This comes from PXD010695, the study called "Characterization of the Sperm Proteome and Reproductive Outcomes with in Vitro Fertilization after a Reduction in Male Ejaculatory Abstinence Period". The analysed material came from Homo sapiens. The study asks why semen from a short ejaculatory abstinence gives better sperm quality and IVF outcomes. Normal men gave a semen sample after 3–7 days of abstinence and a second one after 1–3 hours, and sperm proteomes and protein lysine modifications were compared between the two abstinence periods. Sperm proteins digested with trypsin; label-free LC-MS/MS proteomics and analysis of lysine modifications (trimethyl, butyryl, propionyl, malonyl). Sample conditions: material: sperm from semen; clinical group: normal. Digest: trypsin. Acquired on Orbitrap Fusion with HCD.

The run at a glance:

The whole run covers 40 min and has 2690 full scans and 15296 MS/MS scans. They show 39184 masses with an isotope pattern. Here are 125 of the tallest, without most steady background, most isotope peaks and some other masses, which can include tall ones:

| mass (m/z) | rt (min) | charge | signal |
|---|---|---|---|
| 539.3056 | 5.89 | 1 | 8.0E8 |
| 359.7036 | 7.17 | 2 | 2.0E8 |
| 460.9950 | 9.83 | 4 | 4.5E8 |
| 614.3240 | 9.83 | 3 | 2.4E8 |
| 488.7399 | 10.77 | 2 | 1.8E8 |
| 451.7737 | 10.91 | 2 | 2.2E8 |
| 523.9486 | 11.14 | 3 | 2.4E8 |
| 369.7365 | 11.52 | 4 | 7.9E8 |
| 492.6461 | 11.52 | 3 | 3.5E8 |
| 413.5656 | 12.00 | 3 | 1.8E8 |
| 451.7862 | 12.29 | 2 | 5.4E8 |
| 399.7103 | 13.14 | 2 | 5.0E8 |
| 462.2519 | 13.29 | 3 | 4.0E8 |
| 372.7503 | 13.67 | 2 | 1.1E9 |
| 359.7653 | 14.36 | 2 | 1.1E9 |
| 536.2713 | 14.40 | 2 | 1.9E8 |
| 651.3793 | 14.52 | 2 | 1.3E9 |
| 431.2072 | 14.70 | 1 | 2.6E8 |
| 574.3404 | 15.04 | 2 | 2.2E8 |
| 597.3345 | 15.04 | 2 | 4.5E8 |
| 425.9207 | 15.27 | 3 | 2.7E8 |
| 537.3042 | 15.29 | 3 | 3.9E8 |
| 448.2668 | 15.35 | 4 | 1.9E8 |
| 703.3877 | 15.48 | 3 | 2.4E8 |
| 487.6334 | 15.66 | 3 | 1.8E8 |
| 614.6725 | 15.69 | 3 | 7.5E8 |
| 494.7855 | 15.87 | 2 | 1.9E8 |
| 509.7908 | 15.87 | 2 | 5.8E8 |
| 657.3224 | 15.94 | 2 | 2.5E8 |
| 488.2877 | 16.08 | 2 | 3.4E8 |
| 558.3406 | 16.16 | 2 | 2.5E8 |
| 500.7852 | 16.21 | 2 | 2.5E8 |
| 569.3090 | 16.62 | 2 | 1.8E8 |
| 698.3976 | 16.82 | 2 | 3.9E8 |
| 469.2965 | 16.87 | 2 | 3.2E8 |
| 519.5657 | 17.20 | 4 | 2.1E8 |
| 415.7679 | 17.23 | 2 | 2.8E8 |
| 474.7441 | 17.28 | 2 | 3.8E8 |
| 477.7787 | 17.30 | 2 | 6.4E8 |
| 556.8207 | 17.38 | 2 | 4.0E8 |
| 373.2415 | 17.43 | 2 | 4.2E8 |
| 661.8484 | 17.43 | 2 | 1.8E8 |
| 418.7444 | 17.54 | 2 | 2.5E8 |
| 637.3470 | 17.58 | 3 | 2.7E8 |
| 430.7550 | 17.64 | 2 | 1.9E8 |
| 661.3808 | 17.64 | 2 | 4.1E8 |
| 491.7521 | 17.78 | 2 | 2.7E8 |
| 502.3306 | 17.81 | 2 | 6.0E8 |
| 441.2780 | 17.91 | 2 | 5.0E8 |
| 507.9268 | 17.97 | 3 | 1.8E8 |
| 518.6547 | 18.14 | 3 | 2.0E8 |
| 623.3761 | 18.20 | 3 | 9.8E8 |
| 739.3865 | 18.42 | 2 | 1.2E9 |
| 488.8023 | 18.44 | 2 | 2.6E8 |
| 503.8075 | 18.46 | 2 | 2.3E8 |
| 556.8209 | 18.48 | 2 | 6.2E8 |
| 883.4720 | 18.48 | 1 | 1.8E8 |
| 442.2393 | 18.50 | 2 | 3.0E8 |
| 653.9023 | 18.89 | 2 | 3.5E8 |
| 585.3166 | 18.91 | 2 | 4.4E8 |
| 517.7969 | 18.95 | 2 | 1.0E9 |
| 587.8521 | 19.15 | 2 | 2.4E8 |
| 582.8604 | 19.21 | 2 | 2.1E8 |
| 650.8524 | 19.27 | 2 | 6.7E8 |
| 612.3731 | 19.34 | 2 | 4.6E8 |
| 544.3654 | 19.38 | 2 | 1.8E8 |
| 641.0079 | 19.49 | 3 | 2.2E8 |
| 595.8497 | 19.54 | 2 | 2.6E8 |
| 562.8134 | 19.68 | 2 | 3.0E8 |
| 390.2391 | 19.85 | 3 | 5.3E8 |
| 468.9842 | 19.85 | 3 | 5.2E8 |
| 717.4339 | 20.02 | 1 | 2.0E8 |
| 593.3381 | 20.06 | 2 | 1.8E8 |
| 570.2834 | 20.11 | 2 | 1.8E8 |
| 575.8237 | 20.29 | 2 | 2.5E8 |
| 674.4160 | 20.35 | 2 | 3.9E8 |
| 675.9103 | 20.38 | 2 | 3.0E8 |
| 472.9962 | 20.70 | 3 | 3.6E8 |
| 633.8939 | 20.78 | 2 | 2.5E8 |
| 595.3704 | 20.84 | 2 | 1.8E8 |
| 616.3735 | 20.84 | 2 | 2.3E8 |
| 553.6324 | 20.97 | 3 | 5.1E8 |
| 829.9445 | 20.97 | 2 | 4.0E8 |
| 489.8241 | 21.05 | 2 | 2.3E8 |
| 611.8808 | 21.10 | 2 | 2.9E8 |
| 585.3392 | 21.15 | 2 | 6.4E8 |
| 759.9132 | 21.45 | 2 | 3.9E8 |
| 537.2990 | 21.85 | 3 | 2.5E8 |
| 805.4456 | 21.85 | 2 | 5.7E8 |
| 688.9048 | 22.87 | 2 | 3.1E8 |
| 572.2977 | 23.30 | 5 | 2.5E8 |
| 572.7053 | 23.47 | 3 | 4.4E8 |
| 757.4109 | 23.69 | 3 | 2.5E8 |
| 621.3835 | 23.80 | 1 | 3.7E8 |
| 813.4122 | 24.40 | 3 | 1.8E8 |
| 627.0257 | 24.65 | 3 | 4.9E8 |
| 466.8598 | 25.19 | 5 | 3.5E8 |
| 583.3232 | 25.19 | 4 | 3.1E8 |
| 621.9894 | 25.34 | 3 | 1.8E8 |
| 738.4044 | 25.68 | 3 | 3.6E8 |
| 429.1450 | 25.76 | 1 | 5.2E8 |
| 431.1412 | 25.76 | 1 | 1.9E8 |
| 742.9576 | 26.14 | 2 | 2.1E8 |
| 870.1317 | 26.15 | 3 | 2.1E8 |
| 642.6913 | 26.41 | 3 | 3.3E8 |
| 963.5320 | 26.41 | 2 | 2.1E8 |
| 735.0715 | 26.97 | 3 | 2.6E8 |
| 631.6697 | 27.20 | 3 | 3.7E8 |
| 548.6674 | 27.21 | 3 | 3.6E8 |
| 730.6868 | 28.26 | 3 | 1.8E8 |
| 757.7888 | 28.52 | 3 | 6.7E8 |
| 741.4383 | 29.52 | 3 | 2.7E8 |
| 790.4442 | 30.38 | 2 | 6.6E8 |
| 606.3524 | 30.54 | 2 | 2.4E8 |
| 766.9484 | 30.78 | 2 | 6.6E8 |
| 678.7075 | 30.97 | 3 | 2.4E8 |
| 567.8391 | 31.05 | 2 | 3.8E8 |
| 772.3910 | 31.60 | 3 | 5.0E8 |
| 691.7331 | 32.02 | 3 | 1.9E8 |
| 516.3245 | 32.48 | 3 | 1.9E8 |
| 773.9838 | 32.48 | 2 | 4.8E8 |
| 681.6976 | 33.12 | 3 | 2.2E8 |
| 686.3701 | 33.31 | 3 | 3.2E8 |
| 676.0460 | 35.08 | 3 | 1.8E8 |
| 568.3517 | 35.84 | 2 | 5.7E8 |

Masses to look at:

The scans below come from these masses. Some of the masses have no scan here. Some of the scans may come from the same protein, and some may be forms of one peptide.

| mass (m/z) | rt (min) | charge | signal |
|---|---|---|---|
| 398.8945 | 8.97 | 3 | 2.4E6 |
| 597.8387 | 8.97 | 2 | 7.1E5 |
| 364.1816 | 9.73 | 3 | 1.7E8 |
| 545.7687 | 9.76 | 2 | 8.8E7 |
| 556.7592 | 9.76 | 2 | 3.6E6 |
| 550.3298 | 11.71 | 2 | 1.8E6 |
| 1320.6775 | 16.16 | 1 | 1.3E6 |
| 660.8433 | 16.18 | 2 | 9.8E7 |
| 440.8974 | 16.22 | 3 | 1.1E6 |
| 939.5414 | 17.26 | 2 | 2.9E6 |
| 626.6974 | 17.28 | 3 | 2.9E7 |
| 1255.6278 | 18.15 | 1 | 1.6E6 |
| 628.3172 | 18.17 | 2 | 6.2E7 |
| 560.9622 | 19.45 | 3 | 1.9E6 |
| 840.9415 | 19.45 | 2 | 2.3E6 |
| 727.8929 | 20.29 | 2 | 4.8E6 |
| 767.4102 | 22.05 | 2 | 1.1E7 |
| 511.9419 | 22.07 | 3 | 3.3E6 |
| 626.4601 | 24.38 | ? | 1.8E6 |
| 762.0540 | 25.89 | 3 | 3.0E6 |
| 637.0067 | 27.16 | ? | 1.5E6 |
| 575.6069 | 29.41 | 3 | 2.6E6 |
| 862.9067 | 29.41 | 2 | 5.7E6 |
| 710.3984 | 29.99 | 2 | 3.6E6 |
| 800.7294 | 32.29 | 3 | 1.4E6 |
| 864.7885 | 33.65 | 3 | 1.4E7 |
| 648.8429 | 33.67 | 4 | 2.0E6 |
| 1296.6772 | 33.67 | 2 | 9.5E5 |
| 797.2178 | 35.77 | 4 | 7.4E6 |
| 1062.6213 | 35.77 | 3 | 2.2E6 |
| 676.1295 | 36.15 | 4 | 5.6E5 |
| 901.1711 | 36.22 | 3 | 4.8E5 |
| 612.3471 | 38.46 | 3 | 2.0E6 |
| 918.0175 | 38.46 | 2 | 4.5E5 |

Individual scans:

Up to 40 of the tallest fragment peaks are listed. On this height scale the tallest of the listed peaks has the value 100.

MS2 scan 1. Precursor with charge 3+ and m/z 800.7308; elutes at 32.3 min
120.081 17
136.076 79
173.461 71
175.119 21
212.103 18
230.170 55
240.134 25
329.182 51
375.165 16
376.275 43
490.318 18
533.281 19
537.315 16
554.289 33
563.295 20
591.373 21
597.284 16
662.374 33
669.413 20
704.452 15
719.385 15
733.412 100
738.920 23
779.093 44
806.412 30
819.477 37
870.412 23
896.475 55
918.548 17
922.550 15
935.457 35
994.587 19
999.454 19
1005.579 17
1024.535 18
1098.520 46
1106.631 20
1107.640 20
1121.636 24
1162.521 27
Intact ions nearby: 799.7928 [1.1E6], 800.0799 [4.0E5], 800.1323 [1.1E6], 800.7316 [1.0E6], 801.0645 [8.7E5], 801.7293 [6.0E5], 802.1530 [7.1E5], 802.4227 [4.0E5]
Assigned peaks: y1 = 175.119, y5 = 597.284, y8 = 870.412, y9 = 999.454, y10 = 1162.521, b4 = 662.374, b5 = 733.412, b6 = 896.475, b7 = 1024.535, y5-CH4SO = 533.281, y7-CH4SO = 719.385, y8-CH4SO = 806.412, y9-CH4SO = 935.457, y10-CH4SO = 1098.520, b5-CH4SO = 669.413, F immonium = 120.081, Y immonium = 136.076, whole tag = 230.170
Peptide call: (+229.16)-M(+15.99)TIAAYQTLYESSVAFGM(+15.99)R
Assignment confidence: almost certain

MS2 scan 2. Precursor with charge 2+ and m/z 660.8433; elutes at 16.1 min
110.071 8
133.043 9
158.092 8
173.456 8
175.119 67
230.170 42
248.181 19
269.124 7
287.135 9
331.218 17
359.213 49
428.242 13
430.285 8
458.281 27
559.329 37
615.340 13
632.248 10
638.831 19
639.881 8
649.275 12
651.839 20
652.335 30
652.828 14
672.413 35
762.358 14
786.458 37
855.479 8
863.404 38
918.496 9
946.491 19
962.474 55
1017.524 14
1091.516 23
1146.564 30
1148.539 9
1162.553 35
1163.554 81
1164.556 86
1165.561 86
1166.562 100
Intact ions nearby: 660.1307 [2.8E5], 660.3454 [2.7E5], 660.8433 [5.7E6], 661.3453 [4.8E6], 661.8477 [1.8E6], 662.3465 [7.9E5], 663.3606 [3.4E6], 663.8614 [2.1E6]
Assigned peaks: y1 = 175.119, y5 = 649.275, y6 = 762.358, y7 = 863.404, y8 = 962.474, b1 = 359.213, b2 = 458.281, b3 = 559.329, b4 = 672.413, b5 = 786.458, b6 = 946.491, b7 = 1017.524, b8 = 1146.564, y1-NH3 = 158.092, y2-NH3 = 287.135, y5-NH3 = 632.248, a1 = 331.218, a2 = 430.285, a6 = 918.496, prec-H2O^2 = 651.839, prec-NH3^2 = 652.335, C(cam) immonium = 133.043, whole tag = 230.170
Peptide call: (+229.16)-EVTINC(+57.02)AER
Assignment confidence: almost certain

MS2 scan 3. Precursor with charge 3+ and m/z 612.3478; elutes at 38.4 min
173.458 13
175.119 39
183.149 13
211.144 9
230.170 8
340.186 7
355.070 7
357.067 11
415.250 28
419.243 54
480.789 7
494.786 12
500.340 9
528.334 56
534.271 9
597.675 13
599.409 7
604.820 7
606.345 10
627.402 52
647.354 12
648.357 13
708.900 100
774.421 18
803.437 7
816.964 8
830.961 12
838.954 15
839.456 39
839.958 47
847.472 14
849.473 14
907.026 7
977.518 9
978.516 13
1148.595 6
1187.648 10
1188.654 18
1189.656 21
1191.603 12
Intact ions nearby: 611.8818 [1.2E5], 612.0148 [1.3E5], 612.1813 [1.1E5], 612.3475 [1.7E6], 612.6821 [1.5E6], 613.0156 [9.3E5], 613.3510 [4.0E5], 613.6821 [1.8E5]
Assigned peaks: y1 = 175.119, y3 = 419.243, y4 = 534.271, y5 = 647.354, y7 = 847.472, y10^2 = 604.820, b2 = 415.250, b3 = 528.334, b4 = 627.402, y10-NH3 = 1191.603, a3 = 500.340, a4 = 599.409, prec-H2O^3 = 606.345, whole tag = 230.170
Peptide call: (+229.16)-GQLVPLETVLDMLR, carrying a sodium ion in place of a proton (+21.982 Da) at an undetermined site
Assignment confidence: highly likely

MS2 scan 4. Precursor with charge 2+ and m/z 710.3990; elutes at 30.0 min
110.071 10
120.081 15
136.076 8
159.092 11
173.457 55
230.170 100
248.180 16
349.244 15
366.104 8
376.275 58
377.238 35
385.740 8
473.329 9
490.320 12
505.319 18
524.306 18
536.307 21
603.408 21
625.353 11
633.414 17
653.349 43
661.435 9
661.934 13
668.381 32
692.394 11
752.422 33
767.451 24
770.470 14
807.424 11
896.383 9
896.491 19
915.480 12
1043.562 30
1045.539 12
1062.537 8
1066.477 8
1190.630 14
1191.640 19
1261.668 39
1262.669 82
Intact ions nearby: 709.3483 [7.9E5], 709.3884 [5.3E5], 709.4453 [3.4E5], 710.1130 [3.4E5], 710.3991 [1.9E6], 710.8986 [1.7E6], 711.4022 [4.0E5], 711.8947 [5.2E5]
Assigned peaks: y1 = 376.275, y2 = 505.319, y3 = 668.381, y4 = 767.451, y5 = 896.491, y6 = 1043.562, b1 = 377.238, b2 = 524.306, b3 = 653.349, b4 = 752.422, b5 = 915.480, a1 = 349.244, a3 = 625.353, F immonium = 120.081, Y immonium = 136.076, whole tag = 230.170
Peptide call: (+229.16)-FFEVYEK(+229.16)
Assignment confidence: almost certain

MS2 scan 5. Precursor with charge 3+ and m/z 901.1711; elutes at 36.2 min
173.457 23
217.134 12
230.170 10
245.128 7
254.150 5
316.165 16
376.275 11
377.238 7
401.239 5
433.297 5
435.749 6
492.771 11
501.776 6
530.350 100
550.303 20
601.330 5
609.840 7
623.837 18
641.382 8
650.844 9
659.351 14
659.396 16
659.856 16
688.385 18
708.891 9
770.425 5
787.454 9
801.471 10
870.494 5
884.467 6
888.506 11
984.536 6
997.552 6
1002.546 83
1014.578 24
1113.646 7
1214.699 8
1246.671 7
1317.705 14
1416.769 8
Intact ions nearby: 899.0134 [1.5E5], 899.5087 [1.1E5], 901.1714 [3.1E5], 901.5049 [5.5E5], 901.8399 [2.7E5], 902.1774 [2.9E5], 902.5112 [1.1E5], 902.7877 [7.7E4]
Assigned peaks: y1 = 376.275, y2 = 433.297, y3 = 530.350, y4 = 659.396, y5 = 787.454, y7 = 1014.578, y8 = 1113.646, y9 = 1214.699, b1 = 377.238, b4 = 688.385, b5 = 801.471, b6 = 888.506, b7 = 1002.546, b9 = 1246.671, b10 = 1317.705, b11 = 1416.769, y4-H2O = 641.382, y5-NH3 = 770.425, y6-NH3 = 884.467, y7-NH3 = 997.552, b6-H2O = 870.494, b7-H2O = 984.536, internal PF-CO = 217.134, internal PF = 245.128, internal PFA = 316.165, whole tag = 230.170
Peptide call: (+229.16)-FPVDLSNPFAVATVLNQEPGK(+229.16)
Assignment confidence: almost certain

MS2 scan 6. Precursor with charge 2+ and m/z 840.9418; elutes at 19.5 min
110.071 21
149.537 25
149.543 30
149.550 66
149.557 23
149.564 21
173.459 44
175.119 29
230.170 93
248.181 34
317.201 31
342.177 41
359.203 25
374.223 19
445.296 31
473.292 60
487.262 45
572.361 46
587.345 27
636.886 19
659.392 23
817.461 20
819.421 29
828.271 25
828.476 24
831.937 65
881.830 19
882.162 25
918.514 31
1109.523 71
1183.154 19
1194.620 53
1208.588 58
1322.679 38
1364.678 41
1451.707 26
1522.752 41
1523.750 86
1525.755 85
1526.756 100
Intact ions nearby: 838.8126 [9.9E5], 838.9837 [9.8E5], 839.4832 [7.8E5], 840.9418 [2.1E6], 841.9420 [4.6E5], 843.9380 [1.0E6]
Assigned peaks: y1 = 175.119, y3 = 359.203, y4 = 487.262, y10 = 1109.523, y11 = 1208.588, y13 = 1364.678, b1 = 317.201, b2 = 374.223, b3 = 473.292, b4 = 572.361, b5 = 659.392, b7 = 817.461, b8 = 918.514, b10 = 1194.620, b11 = 1322.679, y3-NH3 = 342.177, a3 = 445.296, prec-H2O^2 = 831.937, whole tag = 230.170
Peptide call: (+229.16)-SGVVSSATFEQPSR
Assignment confidence: almost certain

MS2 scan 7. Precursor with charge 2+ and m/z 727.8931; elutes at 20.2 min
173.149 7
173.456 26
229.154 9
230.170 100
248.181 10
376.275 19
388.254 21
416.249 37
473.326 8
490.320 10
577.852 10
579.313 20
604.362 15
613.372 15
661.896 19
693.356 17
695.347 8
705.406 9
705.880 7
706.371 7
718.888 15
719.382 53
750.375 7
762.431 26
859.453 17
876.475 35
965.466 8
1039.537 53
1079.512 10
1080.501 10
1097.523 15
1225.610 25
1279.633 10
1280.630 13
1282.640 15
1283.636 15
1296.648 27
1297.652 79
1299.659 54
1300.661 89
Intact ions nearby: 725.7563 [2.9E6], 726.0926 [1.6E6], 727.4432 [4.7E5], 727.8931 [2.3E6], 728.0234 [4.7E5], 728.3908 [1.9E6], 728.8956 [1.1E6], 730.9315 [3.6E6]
Assigned peaks: y1 = 376.275, y2 = 490.320, y3 = 604.362, y4 = 705.406, y5 = 762.431, y6 = 876.475, y7 = 1039.537, b1 = 416.249, b2 = 579.313, b3 = 693.356, b4 = 750.375, b6 = 965.466, b7 = 1079.512, y6-NH3 = 859.453, a1 = 388.254, prec-H2O^2 = 718.888, prec-NH3^2 = 719.382, whole tag = 230.170
Peptide call: (+229.16)-WYNGTNNK(+229.16)
Assignment confidence: almost certain

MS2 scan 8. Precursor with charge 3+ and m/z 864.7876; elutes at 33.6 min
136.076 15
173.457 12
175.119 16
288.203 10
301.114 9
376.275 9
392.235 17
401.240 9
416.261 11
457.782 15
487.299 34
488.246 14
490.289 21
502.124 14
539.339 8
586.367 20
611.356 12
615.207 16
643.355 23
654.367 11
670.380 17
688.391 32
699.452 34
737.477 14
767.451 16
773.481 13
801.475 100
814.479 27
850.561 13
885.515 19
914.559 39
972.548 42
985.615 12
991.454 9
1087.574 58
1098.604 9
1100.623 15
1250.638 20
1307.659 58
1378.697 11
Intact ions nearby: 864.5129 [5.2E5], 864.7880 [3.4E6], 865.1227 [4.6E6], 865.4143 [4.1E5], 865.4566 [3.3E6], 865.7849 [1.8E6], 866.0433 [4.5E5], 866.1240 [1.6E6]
Assigned peaks: y1 = 175.119, y2 = 288.203, y3 = 416.261, y4 = 487.299, y5 = 586.367, y6 = 699.452, y7 = 814.479, y8 = 885.515, y9 = 972.548, y10 = 1087.574, y11 = 1250.638, y12 = 1307.659, y13 = 1378.697, b2 = 490.289, b4 = 688.391, b5 = 801.475, b6 = 914.559, b8 = 1100.623, b4-H2O = 670.380, b5-CH4SO = 737.477, b6-CH4SO = 850.561, a5 = 773.481, internal ADN = 301.114, Y immonium = 136.076
Peptide call: (+229.16)-M(+15.99)LPTIIADNAGYDSADLVAQLR
Assignment confidence: almost certain

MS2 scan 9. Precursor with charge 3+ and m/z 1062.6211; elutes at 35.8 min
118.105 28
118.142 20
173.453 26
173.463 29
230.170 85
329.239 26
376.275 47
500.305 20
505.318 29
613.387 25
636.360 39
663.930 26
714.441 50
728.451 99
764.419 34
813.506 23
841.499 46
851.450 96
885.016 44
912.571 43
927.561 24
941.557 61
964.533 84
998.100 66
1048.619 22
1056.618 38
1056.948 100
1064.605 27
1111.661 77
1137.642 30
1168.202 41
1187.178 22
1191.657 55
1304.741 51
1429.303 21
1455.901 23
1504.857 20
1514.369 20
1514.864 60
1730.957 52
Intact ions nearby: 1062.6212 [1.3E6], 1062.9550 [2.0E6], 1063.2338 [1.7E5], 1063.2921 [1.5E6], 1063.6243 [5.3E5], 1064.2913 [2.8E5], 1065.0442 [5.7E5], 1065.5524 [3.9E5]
Assigned peaks: y1 = 376.275, y2 = 505.318, y3 = 636.360, y4 = 764.419, y5 = 851.450, y6 = 964.533, y8 = 1191.657, y9 = 1304.741, y11 = 1504.857, y13 = 1730.957, y16^2 = 1137.642, y17^2 = 1187.178, y22^2 = 1429.303, b1 = 329.239, b3 = 500.305, b4 = 613.387, b5 = 714.441, b6 = 813.506, b7 = 912.571, b9^2 = 663.930, b10 = 1455.901, b10^2 = 728.451, b12^2 = 841.499, b13^2 = 885.016, b14^2 = 941.557, b15^2 = 998.100, b17^2 = 1111.661, b18^2 = 1168.202, prec-H2O^3 = 1056.618, prec-NH3^3 = 1056.948, whole tag = 230.170
Peptide call: (+229.16)-VGNLTVVGK(+229.16)EPESILQVLSQMEK(+229.16)
Assignment confidence: almost certain

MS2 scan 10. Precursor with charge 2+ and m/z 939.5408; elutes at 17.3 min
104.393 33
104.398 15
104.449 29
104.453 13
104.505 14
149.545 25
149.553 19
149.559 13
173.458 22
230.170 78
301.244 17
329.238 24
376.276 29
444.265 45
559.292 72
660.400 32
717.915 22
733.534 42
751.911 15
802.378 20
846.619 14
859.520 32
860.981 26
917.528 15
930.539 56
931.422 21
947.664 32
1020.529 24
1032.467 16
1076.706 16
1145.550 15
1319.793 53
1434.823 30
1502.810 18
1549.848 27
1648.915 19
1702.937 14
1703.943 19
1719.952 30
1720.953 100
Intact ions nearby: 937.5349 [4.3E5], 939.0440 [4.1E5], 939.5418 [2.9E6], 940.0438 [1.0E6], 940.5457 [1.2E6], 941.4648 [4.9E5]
Assigned peaks: y1 = 376.276, y2 = 733.534, y3 = 846.619, y4 = 947.664, y5 = 1076.706, y7 = 1319.793, y7^2 = 660.400, y8 = 1434.823, y8^2 = 717.915, y9 = 1549.848, b1 = 329.238, b2 = 444.265, b3 = 559.292, b5 = 802.378, b6 = 931.422, b7 = 1032.467, b8 = 1145.550, b9 = 1502.810, b9^2 = 751.911, a1 = 301.244, prec-H2O^2 = 930.539, whole tag = 230.170
Peptide call: (+229.16)-VDDNEETIK(+229.16)K(+229.16)
Assignment confidence: almost certain

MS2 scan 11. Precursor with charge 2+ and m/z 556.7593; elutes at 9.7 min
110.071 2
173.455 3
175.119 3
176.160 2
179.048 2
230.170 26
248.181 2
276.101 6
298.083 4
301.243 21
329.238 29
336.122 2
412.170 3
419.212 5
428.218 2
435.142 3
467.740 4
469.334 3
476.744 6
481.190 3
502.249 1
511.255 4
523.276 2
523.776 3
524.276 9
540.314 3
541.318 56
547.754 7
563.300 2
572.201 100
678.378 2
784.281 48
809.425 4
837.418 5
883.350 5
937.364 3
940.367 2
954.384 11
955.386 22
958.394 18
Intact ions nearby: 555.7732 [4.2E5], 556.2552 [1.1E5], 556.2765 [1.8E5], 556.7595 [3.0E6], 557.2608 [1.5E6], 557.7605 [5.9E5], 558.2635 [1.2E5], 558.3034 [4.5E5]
Assigned peaks: nothing assigned
Peptide call: unidentified

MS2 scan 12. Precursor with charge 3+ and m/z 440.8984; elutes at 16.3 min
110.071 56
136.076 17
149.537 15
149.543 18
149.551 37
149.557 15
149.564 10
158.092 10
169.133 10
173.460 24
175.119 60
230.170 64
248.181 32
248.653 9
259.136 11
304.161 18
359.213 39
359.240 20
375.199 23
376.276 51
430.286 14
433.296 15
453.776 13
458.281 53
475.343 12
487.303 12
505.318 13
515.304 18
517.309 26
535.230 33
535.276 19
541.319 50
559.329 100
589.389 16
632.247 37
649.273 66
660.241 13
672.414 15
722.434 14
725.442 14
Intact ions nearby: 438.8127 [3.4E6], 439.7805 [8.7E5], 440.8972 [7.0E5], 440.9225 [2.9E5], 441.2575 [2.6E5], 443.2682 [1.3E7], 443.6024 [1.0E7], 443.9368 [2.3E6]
The same neutral mass as scan 2, in a different charge state and at about the same time. The peaks in common include scan 2's b1, b2, b3, b4, y1 and y5.
Assigned peaks: y1 = 175.119, y2 = 304.161, y3 = 375.199, y4 = 535.230, y5 = 649.273, b1 = 359.213, b2 = 458.281, b3 = 559.329, b4 = 672.414, y1-NH3 = 158.092, y5-NH3 = 632.247, b3-H2O = 541.319, a2 = 430.286, whole tag = 230.170
Peptide call: (+229.16)-EVTINC(+57.02)AER
Assignment confidence: almost certain

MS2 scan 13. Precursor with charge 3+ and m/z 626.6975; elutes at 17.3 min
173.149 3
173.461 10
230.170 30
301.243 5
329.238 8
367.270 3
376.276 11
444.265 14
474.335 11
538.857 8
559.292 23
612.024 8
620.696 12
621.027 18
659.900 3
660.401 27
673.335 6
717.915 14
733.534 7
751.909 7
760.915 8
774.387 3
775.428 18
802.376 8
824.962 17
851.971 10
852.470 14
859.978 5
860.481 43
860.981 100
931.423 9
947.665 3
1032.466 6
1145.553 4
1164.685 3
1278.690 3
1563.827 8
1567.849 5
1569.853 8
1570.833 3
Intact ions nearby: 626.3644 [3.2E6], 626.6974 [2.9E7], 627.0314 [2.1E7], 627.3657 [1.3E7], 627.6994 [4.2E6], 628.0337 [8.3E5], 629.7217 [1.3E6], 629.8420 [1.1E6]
Same neutral mass as scan 10, in a different charge state and at about the same time. Shared peaks include that scan's b7, b8, b9^2, y1, y2, y4, y7^2 and y8^2.
Assigned peaks: y1 = 376.276, y2 = 733.534, y2^2 = 367.270, y4 = 947.665, y4^2 = 474.335, y5^2 = 538.857, y7^2 = 660.401, y8^2 = 717.915, y9^2 = 775.428, b1 = 329.238, b2 = 444.265, b3 = 559.292, b4 = 673.335, b5 = 802.376, b6 = 931.423, b7 = 1032.466, b8 = 1145.553, b9^2 = 751.909, a1 = 301.243, a5 = 774.387, prec-H2O^3 = 620.696, prec-NH3^3 = 621.027, whole tag = 230.170
Peptide call: (+229.16)-VDDNEETIK(+229.16)K(+229.16)
Assignment confidence: almost certain

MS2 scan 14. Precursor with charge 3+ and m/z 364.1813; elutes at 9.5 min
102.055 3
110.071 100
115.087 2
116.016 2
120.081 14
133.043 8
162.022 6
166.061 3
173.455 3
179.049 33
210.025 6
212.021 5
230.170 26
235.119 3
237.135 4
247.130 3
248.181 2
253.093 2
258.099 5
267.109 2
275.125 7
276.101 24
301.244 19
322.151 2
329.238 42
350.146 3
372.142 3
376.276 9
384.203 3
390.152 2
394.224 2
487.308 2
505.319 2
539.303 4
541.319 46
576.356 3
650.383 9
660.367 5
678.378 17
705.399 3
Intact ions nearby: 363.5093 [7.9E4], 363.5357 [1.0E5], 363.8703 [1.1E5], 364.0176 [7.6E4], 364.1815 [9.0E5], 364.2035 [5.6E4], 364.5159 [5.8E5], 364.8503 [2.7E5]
Assigned peaks: y1 = 179.049, y2 = 276.101, b1 = 329.238, b3 = 541.319, b4 = 678.378, b4-H2O = 660.367, a1 = 301.244, a4 = 650.383, internal HP = 235.119, internal HH-CO = 247.130, internal DH = 253.093, internal HH = 275.125, internal PDH = 350.146, internal DHH = 390.152, H immonium = 110.071, C(cam) immonium = 133.043, whole tag = 230.170
Peptide call: (+229.16)-VPDHHPC(+57.02)
Assignment confidence: almost certain

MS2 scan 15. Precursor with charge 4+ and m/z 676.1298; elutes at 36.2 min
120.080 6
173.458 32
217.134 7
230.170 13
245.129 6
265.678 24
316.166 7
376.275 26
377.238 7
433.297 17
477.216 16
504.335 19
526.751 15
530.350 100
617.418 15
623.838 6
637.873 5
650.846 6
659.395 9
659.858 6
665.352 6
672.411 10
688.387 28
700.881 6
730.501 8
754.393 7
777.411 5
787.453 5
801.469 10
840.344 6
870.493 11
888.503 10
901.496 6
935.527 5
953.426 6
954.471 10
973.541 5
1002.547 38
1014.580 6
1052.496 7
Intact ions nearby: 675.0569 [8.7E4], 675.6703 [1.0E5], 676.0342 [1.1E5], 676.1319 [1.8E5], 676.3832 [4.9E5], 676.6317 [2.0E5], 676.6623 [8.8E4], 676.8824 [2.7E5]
The same neutral mass as scan 5, at another charge and at about the same time. Recurring here: scan 5's b6, b7, y1, y2, y3, y4, y5 and y7.
Assigned peaks: y1 = 376.275, y2 = 433.297, y3 = 530.350, y3^2 = 265.678, y4 = 659.395, y5 = 787.453, y6 = 901.496, y7 = 1014.580, b1 = 377.238, b4 = 688.387, b5 = 801.469, b6 = 888.503, b7 = 1002.547, b6-H2O = 870.493, internal PF-CO = 217.134, internal PF = 245.129, internal PFA = 316.166, F immonium = 120.080, whole tag = 230.170
Peptide call: (+229.16)-FPVDLSNPFAVATVLNQEPGK(+229.16)
Assignment confidence: almost certain

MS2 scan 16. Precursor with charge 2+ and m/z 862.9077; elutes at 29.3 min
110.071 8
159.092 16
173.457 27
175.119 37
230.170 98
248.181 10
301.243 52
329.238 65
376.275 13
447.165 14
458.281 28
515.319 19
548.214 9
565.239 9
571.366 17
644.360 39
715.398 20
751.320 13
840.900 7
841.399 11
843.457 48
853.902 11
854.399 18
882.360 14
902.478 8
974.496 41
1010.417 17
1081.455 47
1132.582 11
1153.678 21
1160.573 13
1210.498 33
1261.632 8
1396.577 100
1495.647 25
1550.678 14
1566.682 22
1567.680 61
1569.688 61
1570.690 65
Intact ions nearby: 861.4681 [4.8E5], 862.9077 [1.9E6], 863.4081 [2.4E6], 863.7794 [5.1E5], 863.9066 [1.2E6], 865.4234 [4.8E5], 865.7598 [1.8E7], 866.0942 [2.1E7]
Assigned peaks: y1 = 175.119, y4 = 565.239, y5 = 751.320, y6 = 882.360, y7 = 1010.417, y8 = 1081.455, y9 = 1210.498, y10 = 1396.577, b1 = 329.238, b2 = 515.319, b3 = 644.360, b4 = 715.398, b5 = 843.457, b6 = 974.496, b7 = 1160.573, b8 = 1261.632, y3-NH3 = 447.165, y4-NH3 = 548.214, a1 = 301.243, a7 = 1132.582, prec-H2O^2 = 853.902, prec-NH3^2 = 854.399, W immonium = 159.092, whole tag = 230.170
Peptide call: (+229.16)-VWEAQMWTC(+57.02)ER
Assignment confidence: almost certain

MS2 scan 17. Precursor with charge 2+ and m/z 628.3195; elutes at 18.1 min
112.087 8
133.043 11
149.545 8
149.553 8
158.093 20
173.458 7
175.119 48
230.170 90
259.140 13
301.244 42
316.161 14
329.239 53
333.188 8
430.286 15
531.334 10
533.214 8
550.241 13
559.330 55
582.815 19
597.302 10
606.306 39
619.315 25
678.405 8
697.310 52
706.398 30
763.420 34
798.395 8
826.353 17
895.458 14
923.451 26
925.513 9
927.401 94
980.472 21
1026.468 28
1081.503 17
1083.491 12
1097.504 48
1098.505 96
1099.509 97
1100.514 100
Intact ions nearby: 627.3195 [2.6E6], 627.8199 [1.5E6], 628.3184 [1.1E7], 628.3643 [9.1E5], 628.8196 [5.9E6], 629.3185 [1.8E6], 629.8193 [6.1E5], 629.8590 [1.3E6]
Assigned peaks: y1 = 175.119, y3 = 333.188, y5 = 550.241, y6 = 697.310, y7 = 826.353, y8 = 927.401, b1 = 329.239, b2 = 430.286, b3 = 559.330, b4 = 706.398, b5 = 763.420, b6 = 923.451, b7 = 980.472, y1-NH3 = 158.093, y2-NH3 = 259.140, y3-NH3 = 316.161, y5-NH3 = 533.214, a1 = 301.244, a3 = 531.334, a4 = 678.405, a6 = 895.458, prec-H2O^2 = 619.315, R-NH3 immonium = 112.087, C(cam) immonium = 133.043, whole tag = 230.170
Peptide call: (+229.16)-VTEFGC(+57.02)GTR
Assignment confidence: almost certain

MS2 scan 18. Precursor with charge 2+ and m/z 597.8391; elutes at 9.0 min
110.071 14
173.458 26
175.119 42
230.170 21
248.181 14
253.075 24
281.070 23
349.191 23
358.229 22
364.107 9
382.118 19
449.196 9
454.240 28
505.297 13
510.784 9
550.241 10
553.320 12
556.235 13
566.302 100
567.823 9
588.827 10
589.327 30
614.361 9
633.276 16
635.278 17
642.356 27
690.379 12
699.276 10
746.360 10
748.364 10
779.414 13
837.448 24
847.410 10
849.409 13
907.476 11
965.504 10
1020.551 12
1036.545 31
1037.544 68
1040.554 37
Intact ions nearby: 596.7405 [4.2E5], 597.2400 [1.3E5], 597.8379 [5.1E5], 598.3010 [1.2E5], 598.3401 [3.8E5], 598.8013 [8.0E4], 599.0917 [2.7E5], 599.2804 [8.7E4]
Assigned peaks: y1 = 175.119, y4 = 553.320, y5 = 690.379, y6 = 837.448, b1 = 358.229, b2 = 505.297, b3 = 642.356, b4 = 779.414, b5 = 907.476, b5^2 = 454.240, b6 = 1020.551, b6^2 = 510.784, a3 = 614.361, prec-H2O^2 = 588.827, prec-NH3^2 = 589.327, H immonium = 110.071, whole tag = 230.170
Peptide call: (+229.16)-QFHHQLR
Assignment confidence: almost certain

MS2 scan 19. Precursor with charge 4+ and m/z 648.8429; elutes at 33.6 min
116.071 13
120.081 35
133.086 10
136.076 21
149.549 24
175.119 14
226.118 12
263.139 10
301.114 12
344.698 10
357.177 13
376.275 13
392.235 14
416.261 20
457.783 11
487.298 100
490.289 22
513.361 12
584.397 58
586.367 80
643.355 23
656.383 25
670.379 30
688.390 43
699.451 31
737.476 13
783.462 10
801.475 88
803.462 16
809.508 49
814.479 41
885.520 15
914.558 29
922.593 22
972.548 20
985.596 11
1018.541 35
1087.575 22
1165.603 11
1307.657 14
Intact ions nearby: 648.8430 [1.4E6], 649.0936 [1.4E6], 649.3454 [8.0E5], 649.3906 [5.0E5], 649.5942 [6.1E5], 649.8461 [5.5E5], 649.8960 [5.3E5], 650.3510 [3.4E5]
Same neutral mass as scan 8, at another charge and at about the same time. Recurring here: scan 8's y4, y5, y6, y7, y8, y9, y10 and y12.
Assigned peaks: y1 = 175.119, y3 = 416.261, y4 = 487.298, y5 = 586.367, y6 = 699.451, y7 = 814.479, y8 = 885.520, y9 = 972.548, y10 = 1087.575, y12 = 1307.657, b2 = 490.289, b4 = 688.390, b5 = 801.475, b6 = 914.558, b7 = 985.596, b4-H2O = 670.379, b5-CH4SO = 737.476, b5-H2O = 783.462, internal ADN = 301.114, Y immonium = 136.076
Peptide call: (+229.16)-M(+15.99)LPTIIADNAGYDSADLVAQLR
Assignment confidence: almost certain

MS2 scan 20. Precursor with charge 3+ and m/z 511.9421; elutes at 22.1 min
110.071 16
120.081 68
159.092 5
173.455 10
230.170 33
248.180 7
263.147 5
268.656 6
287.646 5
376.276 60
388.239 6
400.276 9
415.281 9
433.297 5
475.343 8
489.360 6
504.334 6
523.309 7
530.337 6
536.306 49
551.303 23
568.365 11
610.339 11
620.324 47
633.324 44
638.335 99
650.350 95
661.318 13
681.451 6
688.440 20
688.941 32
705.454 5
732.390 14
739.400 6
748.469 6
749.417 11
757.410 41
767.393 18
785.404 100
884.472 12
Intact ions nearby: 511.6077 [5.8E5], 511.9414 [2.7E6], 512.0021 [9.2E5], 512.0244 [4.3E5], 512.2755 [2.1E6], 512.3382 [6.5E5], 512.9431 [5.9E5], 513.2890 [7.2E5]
Assigned peaks: y1 = 376.276, y2 = 536.306, y2^2 = 268.656, y3 = 650.350, y4 = 749.417, b2 = 388.239, b3 = 551.303, b4 = 638.335, b5 = 785.404, b6 = 884.472, y3-NH3 = 633.324, y4-NH3 = 732.390, b4-H2O = 620.324, b5-H2O = 767.393, a3 = 523.309, a4 = 610.339, a5 = 757.410, F immonium = 120.081, whole tag = 230.170
Peptide call: (+229.16)-TGYSFVNC(+57.02)K(+229.16)
Assignment confidence: almost certain

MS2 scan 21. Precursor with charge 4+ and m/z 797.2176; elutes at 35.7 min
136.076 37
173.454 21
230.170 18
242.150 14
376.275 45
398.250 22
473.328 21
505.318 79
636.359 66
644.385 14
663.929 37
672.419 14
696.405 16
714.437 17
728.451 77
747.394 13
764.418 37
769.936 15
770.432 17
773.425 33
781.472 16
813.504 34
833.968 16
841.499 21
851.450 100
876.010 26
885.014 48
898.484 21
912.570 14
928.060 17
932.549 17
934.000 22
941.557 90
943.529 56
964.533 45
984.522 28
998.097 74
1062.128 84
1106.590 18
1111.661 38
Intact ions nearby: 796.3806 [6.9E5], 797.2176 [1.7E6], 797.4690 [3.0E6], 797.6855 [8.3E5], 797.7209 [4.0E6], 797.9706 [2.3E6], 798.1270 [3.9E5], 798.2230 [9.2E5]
Same neutral mass as scan 9, at another charge and at about the same time. Recurring here: scan 9's b15^2, b17^2, y1, y2, y3, y4, y5 and y6.
Assigned peaks: y1 = 376.275, y2 = 505.318, y3 = 636.359, y4 = 764.418, y5 = 851.450, y6 = 964.533, b5 = 714.437, b6 = 813.504, b7 = 912.570, b9^2 = 663.929, b10^2 = 728.451, b12^2 = 841.499, b13^2 = 885.014, b14^2 = 941.557, b15^2 = 998.097, b16^2 = 1062.128, b17^2 = 1111.661, y4-NH3 = 747.394, b13-H2O^2 = 876.010, b14-H2O^2 = 932.549, internal LQ = 242.150, whole tag = 230.170
Peptide call: (+229.16)-VGNLTVVGK(+229.16)EPESILQVLSQMEK(+229.16)
Assignment confidence: almost certain

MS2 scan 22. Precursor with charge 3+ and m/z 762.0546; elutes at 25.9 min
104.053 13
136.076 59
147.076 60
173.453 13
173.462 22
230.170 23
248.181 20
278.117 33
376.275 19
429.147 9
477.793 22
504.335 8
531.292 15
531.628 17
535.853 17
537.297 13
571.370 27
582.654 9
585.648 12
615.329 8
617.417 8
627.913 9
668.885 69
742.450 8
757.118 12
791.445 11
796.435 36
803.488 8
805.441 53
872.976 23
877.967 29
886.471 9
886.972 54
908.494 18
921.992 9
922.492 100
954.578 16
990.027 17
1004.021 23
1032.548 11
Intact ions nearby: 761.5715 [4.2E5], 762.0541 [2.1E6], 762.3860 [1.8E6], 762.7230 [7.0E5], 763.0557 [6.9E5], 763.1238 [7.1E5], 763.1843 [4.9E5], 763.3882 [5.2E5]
Assigned peaks: y1 = 147.076, y2 = 278.117, b4 = 954.578, b4^2 = 477.793, b8^2 = 668.885, b10^2 = 805.441, b11^2 = 886.972, b12^2 = 922.492, b13^2 = 1004.021, b10-H2O^2 = 796.435, b11-H2O^2 = 877.967, M immonium = 104.053, Y immonium = 136.076, whole tag = 230.170
Peptide call: (+229.16)-ETHK(+229.16)PLGDWSYAYMQ
Assignment confidence: almost certain

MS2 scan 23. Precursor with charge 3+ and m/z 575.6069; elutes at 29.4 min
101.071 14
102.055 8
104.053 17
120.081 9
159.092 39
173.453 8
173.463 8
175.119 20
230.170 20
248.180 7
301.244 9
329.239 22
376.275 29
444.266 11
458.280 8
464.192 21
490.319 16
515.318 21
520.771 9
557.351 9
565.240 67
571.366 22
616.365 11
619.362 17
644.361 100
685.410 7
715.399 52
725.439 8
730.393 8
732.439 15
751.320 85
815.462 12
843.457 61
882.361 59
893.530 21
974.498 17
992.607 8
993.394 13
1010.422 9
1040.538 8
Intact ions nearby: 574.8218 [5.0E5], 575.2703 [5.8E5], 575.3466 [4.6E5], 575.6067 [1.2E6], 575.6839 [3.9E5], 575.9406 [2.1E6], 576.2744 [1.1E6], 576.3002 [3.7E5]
The same neutral mass as scan 16, in a different charge state and at about the same time. Recurring here: that scan's b4, b5, b6, y1, y4, y5, y6 and y7.
Assigned peaks: y1 = 175.119, y3 = 464.192, y4 = 565.240, y5 = 751.320, y6 = 882.361, y7 = 1010.422, b1 = 329.239, b2 = 515.318, b3 = 644.361, b4 = 715.399, b5 = 843.457, b6 = 974.498, y7-NH3 = 993.394, a1 = 301.244, a3 = 616.365, a5 = 815.462, Q immonium = 101.071, E immonium = 102.055, M immonium = 104.053, W immonium = 159.092, whole tag = 230.170
Peptide call: (+229.16)-VWEAQMWTC(+57.02)ER
Assignment confidence: almost certain

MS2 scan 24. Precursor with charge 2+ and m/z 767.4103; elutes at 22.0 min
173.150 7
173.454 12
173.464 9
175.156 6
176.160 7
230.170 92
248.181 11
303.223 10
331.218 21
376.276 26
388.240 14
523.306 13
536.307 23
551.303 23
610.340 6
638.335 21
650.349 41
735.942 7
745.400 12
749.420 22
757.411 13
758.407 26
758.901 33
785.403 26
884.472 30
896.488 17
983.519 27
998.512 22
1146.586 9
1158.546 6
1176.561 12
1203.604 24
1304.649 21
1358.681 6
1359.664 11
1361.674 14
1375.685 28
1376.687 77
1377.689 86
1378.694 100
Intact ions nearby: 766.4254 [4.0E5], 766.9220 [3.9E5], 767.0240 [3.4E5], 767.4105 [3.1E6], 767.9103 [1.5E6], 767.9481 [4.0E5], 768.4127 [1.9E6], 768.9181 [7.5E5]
Same neutral mass as scan 20, in a different charge state and at about the same time. Shared peaks include scan 20's b3, b4, b5, b6, y1, y2, y3 and y4.
Assigned peaks: y1 = 376.276, y2 = 536.307, y3 = 650.349, y4 = 749.420, y5 = 896.488, y6 = 983.519, y7 = 1146.586, y8 = 1203.604, b1 = 331.218, b2 = 388.240, b3 = 551.303, b4 = 638.335, b5 = 785.403, b6 = 884.472, b7 = 998.512, b8 = 1158.546, a1 = 303.223, a3 = 523.306, a4 = 610.340, a5 = 757.411, prec-H2O^2 = 758.407, prec-NH3^2 = 758.901, whole tag = 230.170
Peptide call: (+229.16)-TGYSFVNC(+57.02)K(+229.16)
Assignment confidence: almost certain

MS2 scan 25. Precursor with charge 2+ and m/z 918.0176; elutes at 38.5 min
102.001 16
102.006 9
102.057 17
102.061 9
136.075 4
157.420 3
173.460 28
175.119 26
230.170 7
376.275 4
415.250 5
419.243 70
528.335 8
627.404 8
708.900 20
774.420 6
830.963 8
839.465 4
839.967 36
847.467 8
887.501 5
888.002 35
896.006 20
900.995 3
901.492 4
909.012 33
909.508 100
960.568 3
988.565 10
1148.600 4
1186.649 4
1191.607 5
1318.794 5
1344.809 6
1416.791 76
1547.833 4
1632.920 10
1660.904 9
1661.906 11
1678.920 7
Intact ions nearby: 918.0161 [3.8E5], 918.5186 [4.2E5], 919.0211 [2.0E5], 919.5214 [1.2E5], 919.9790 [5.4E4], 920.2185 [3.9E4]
Same neutral mass as scan 3, at another charge and at about the same time. The peaks in common include scan 3's b2, b3, b4, y1, y3 and y7.
Assigned peaks: y1 = 175.119, y3 = 419.243, y7 = 847.467, b2 = 415.250, b3 = 528.335, b4 = 627.404, b7 = 988.565, b11 = 1416.791, b12 = 1547.833, b13 = 1660.904, y10-NH3 = 1191.607, a7 = 960.568, a13 = 1632.920, prec-H2O^2 = 909.012, prec-NH3^2 = 909.508, whole tag = 230.170, b13 isotope = 1661.906
Peptide call: (+229.16)-GQLVPLETVLDMLR with a sodium ion in place of a proton (+21.982 Da); the site is not settled
Assignment confidence: highly likely

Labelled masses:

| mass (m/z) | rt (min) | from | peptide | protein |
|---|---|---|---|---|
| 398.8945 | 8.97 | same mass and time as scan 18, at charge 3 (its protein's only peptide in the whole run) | (+229.16)-QFHHQLR | EIF3CL (or a close relative) (rests on one peptide) |
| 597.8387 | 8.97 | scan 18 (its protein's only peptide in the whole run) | (+229.16)-QFHHQLR | EIF3CL (or a close relative) (rests on one peptide) |
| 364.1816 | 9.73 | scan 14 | (+229.16)-VPDHHPC(+57.02) | CCT2 |
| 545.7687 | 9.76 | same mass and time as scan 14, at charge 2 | (+229.16)-VPDHHPC(+57.02) | CCT2 |
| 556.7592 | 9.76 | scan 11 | unknown | - |
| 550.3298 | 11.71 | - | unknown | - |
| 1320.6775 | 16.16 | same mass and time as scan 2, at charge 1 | (+229.16)-EVTINC(+57.02)AER | DNALI1 |
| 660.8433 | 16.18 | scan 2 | (+229.16)-EVTINC(+57.02)AER | DNALI1 |
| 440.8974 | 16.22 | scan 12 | (+229.16)-EVTINC(+57.02)AER | DNALI1 |
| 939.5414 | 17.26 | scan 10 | (+229.16)-VDDNEETIK(+229.16)K(+229.16) | AK1 |
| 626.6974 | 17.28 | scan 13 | (+229.16)-VDDNEETIK(+229.16)K(+229.16) | AK1 |
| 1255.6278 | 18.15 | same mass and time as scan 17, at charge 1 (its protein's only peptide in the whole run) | (+229.16)-VTEFGC(+57.02)GTR | SPMIP5 (rests on one peptide) |
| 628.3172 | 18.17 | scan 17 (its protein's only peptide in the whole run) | (+229.16)-VTEFGC(+57.02)GTR | SPMIP5 (rests on one peptide) |
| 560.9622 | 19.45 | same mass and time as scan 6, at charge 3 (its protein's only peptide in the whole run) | (+229.16)-SGVVSSATFEQPSR | PGS1 (rests on one peptide) |
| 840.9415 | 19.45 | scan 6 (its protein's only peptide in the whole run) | (+229.16)-SGVVSSATFEQPSR | PGS1 (rests on one peptide) |
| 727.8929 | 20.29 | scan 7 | (+229.16)-WYNGTNNK(+229.16) | GOT1 |
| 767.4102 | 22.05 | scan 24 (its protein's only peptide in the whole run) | (+229.16)-TGYSFVNC(+57.02)K(+229.16) | TSFM (rests on one peptide) |
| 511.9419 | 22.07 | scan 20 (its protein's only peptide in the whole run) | (+229.16)-TGYSFVNC(+57.02)K(+229.16) | TSFM (rests on one peptide) |
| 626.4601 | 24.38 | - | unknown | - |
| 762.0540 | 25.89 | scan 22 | (+229.16)-ETHK(+229.16)PLGDWSYAYMQ | ALDH4A1 |
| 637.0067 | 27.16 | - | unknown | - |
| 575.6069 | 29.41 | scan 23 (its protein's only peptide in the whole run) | (+229.16)-VWEAQMWTC(+57.02)ER | AAAS (rests on one peptide) |
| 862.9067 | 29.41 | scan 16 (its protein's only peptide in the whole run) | (+229.16)-VWEAQMWTC(+57.02)ER | AAAS (rests on one peptide) |
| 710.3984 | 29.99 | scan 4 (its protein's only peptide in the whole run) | (+229.16)-FFEVYEK(+229.16) | NEK1 (rests on one peptide) |
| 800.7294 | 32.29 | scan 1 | (+229.16)-M(+15.99)TIAAYQTLYESSVAFGM(+15.99)R | DNALI1 |
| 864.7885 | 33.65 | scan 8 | (+229.16)-M(+15.99)LPTIIADNAGYDSADLVAQLR | CCT2 |
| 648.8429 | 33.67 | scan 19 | (+229.16)-M(+15.99)LPTIIADNAGYDSADLVAQLR | CCT2 |
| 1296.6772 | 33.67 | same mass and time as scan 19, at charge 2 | (+229.16)-M(+15.99)LPTIIADNAGYDSADLVAQLR | CCT2 |
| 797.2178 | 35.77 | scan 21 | (+229.16)-VGNLTVVGK(+229.16)EPESILQVLSQMEK(+229.16) | GOT1 |
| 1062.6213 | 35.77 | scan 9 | (+229.16)-VGNLTVVGK(+229.16)EPESILQVLSQMEK(+229.16) | GOT1 |
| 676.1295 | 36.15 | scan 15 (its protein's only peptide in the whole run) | (+229.16)-FPVDLSNPFAVATVLNQEPGK(+229.16) | CFAP221 (rests on one peptide) |
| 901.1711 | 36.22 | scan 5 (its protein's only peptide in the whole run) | (+229.16)-FPVDLSNPFAVATVLNQEPGK(+229.16) | CFAP221 (rests on one peptide) |
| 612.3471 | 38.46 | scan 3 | (+229.16)-GQLVPLETVLDMLR and a sodium ion in place of a proton (+21.982 Da), position not fixed by the fragments | AK1 |
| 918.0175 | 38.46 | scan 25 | (+229.16)-GQLVPLETVLDMLR and a sodium ion in place of a proton (+21.982 Da), position not fixed by the fragments | AK1 |

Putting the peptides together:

- Scans 1, 2 and 12: 2 peptides of Axonemal dynein light intermediate polypeptide 1 (DNALI1, O14645). These scans cover residues 138-146 and 159-177 of its 258 residues.
- Scans 3, 10, 13 and 25: 2 peptides of Adenylate kinase isoenzyme 1 (AK1, P00568). These scans cover residues 64-77 and 139-148 of its 194 residues.
- Scans 7, 9 and 21: 2 peptides of Aspartate aminotransferase, cytoplasmic (GOT1, P17174). These scans cover residues 123-130 and 268-290 of its 413 residues.
- Scans 8, 14 and 19: 2 peptides of T-complex protein 1 subunit beta (CCT2, P78371). These scans cover residues 445-466 and 529-535 of its 535 residues.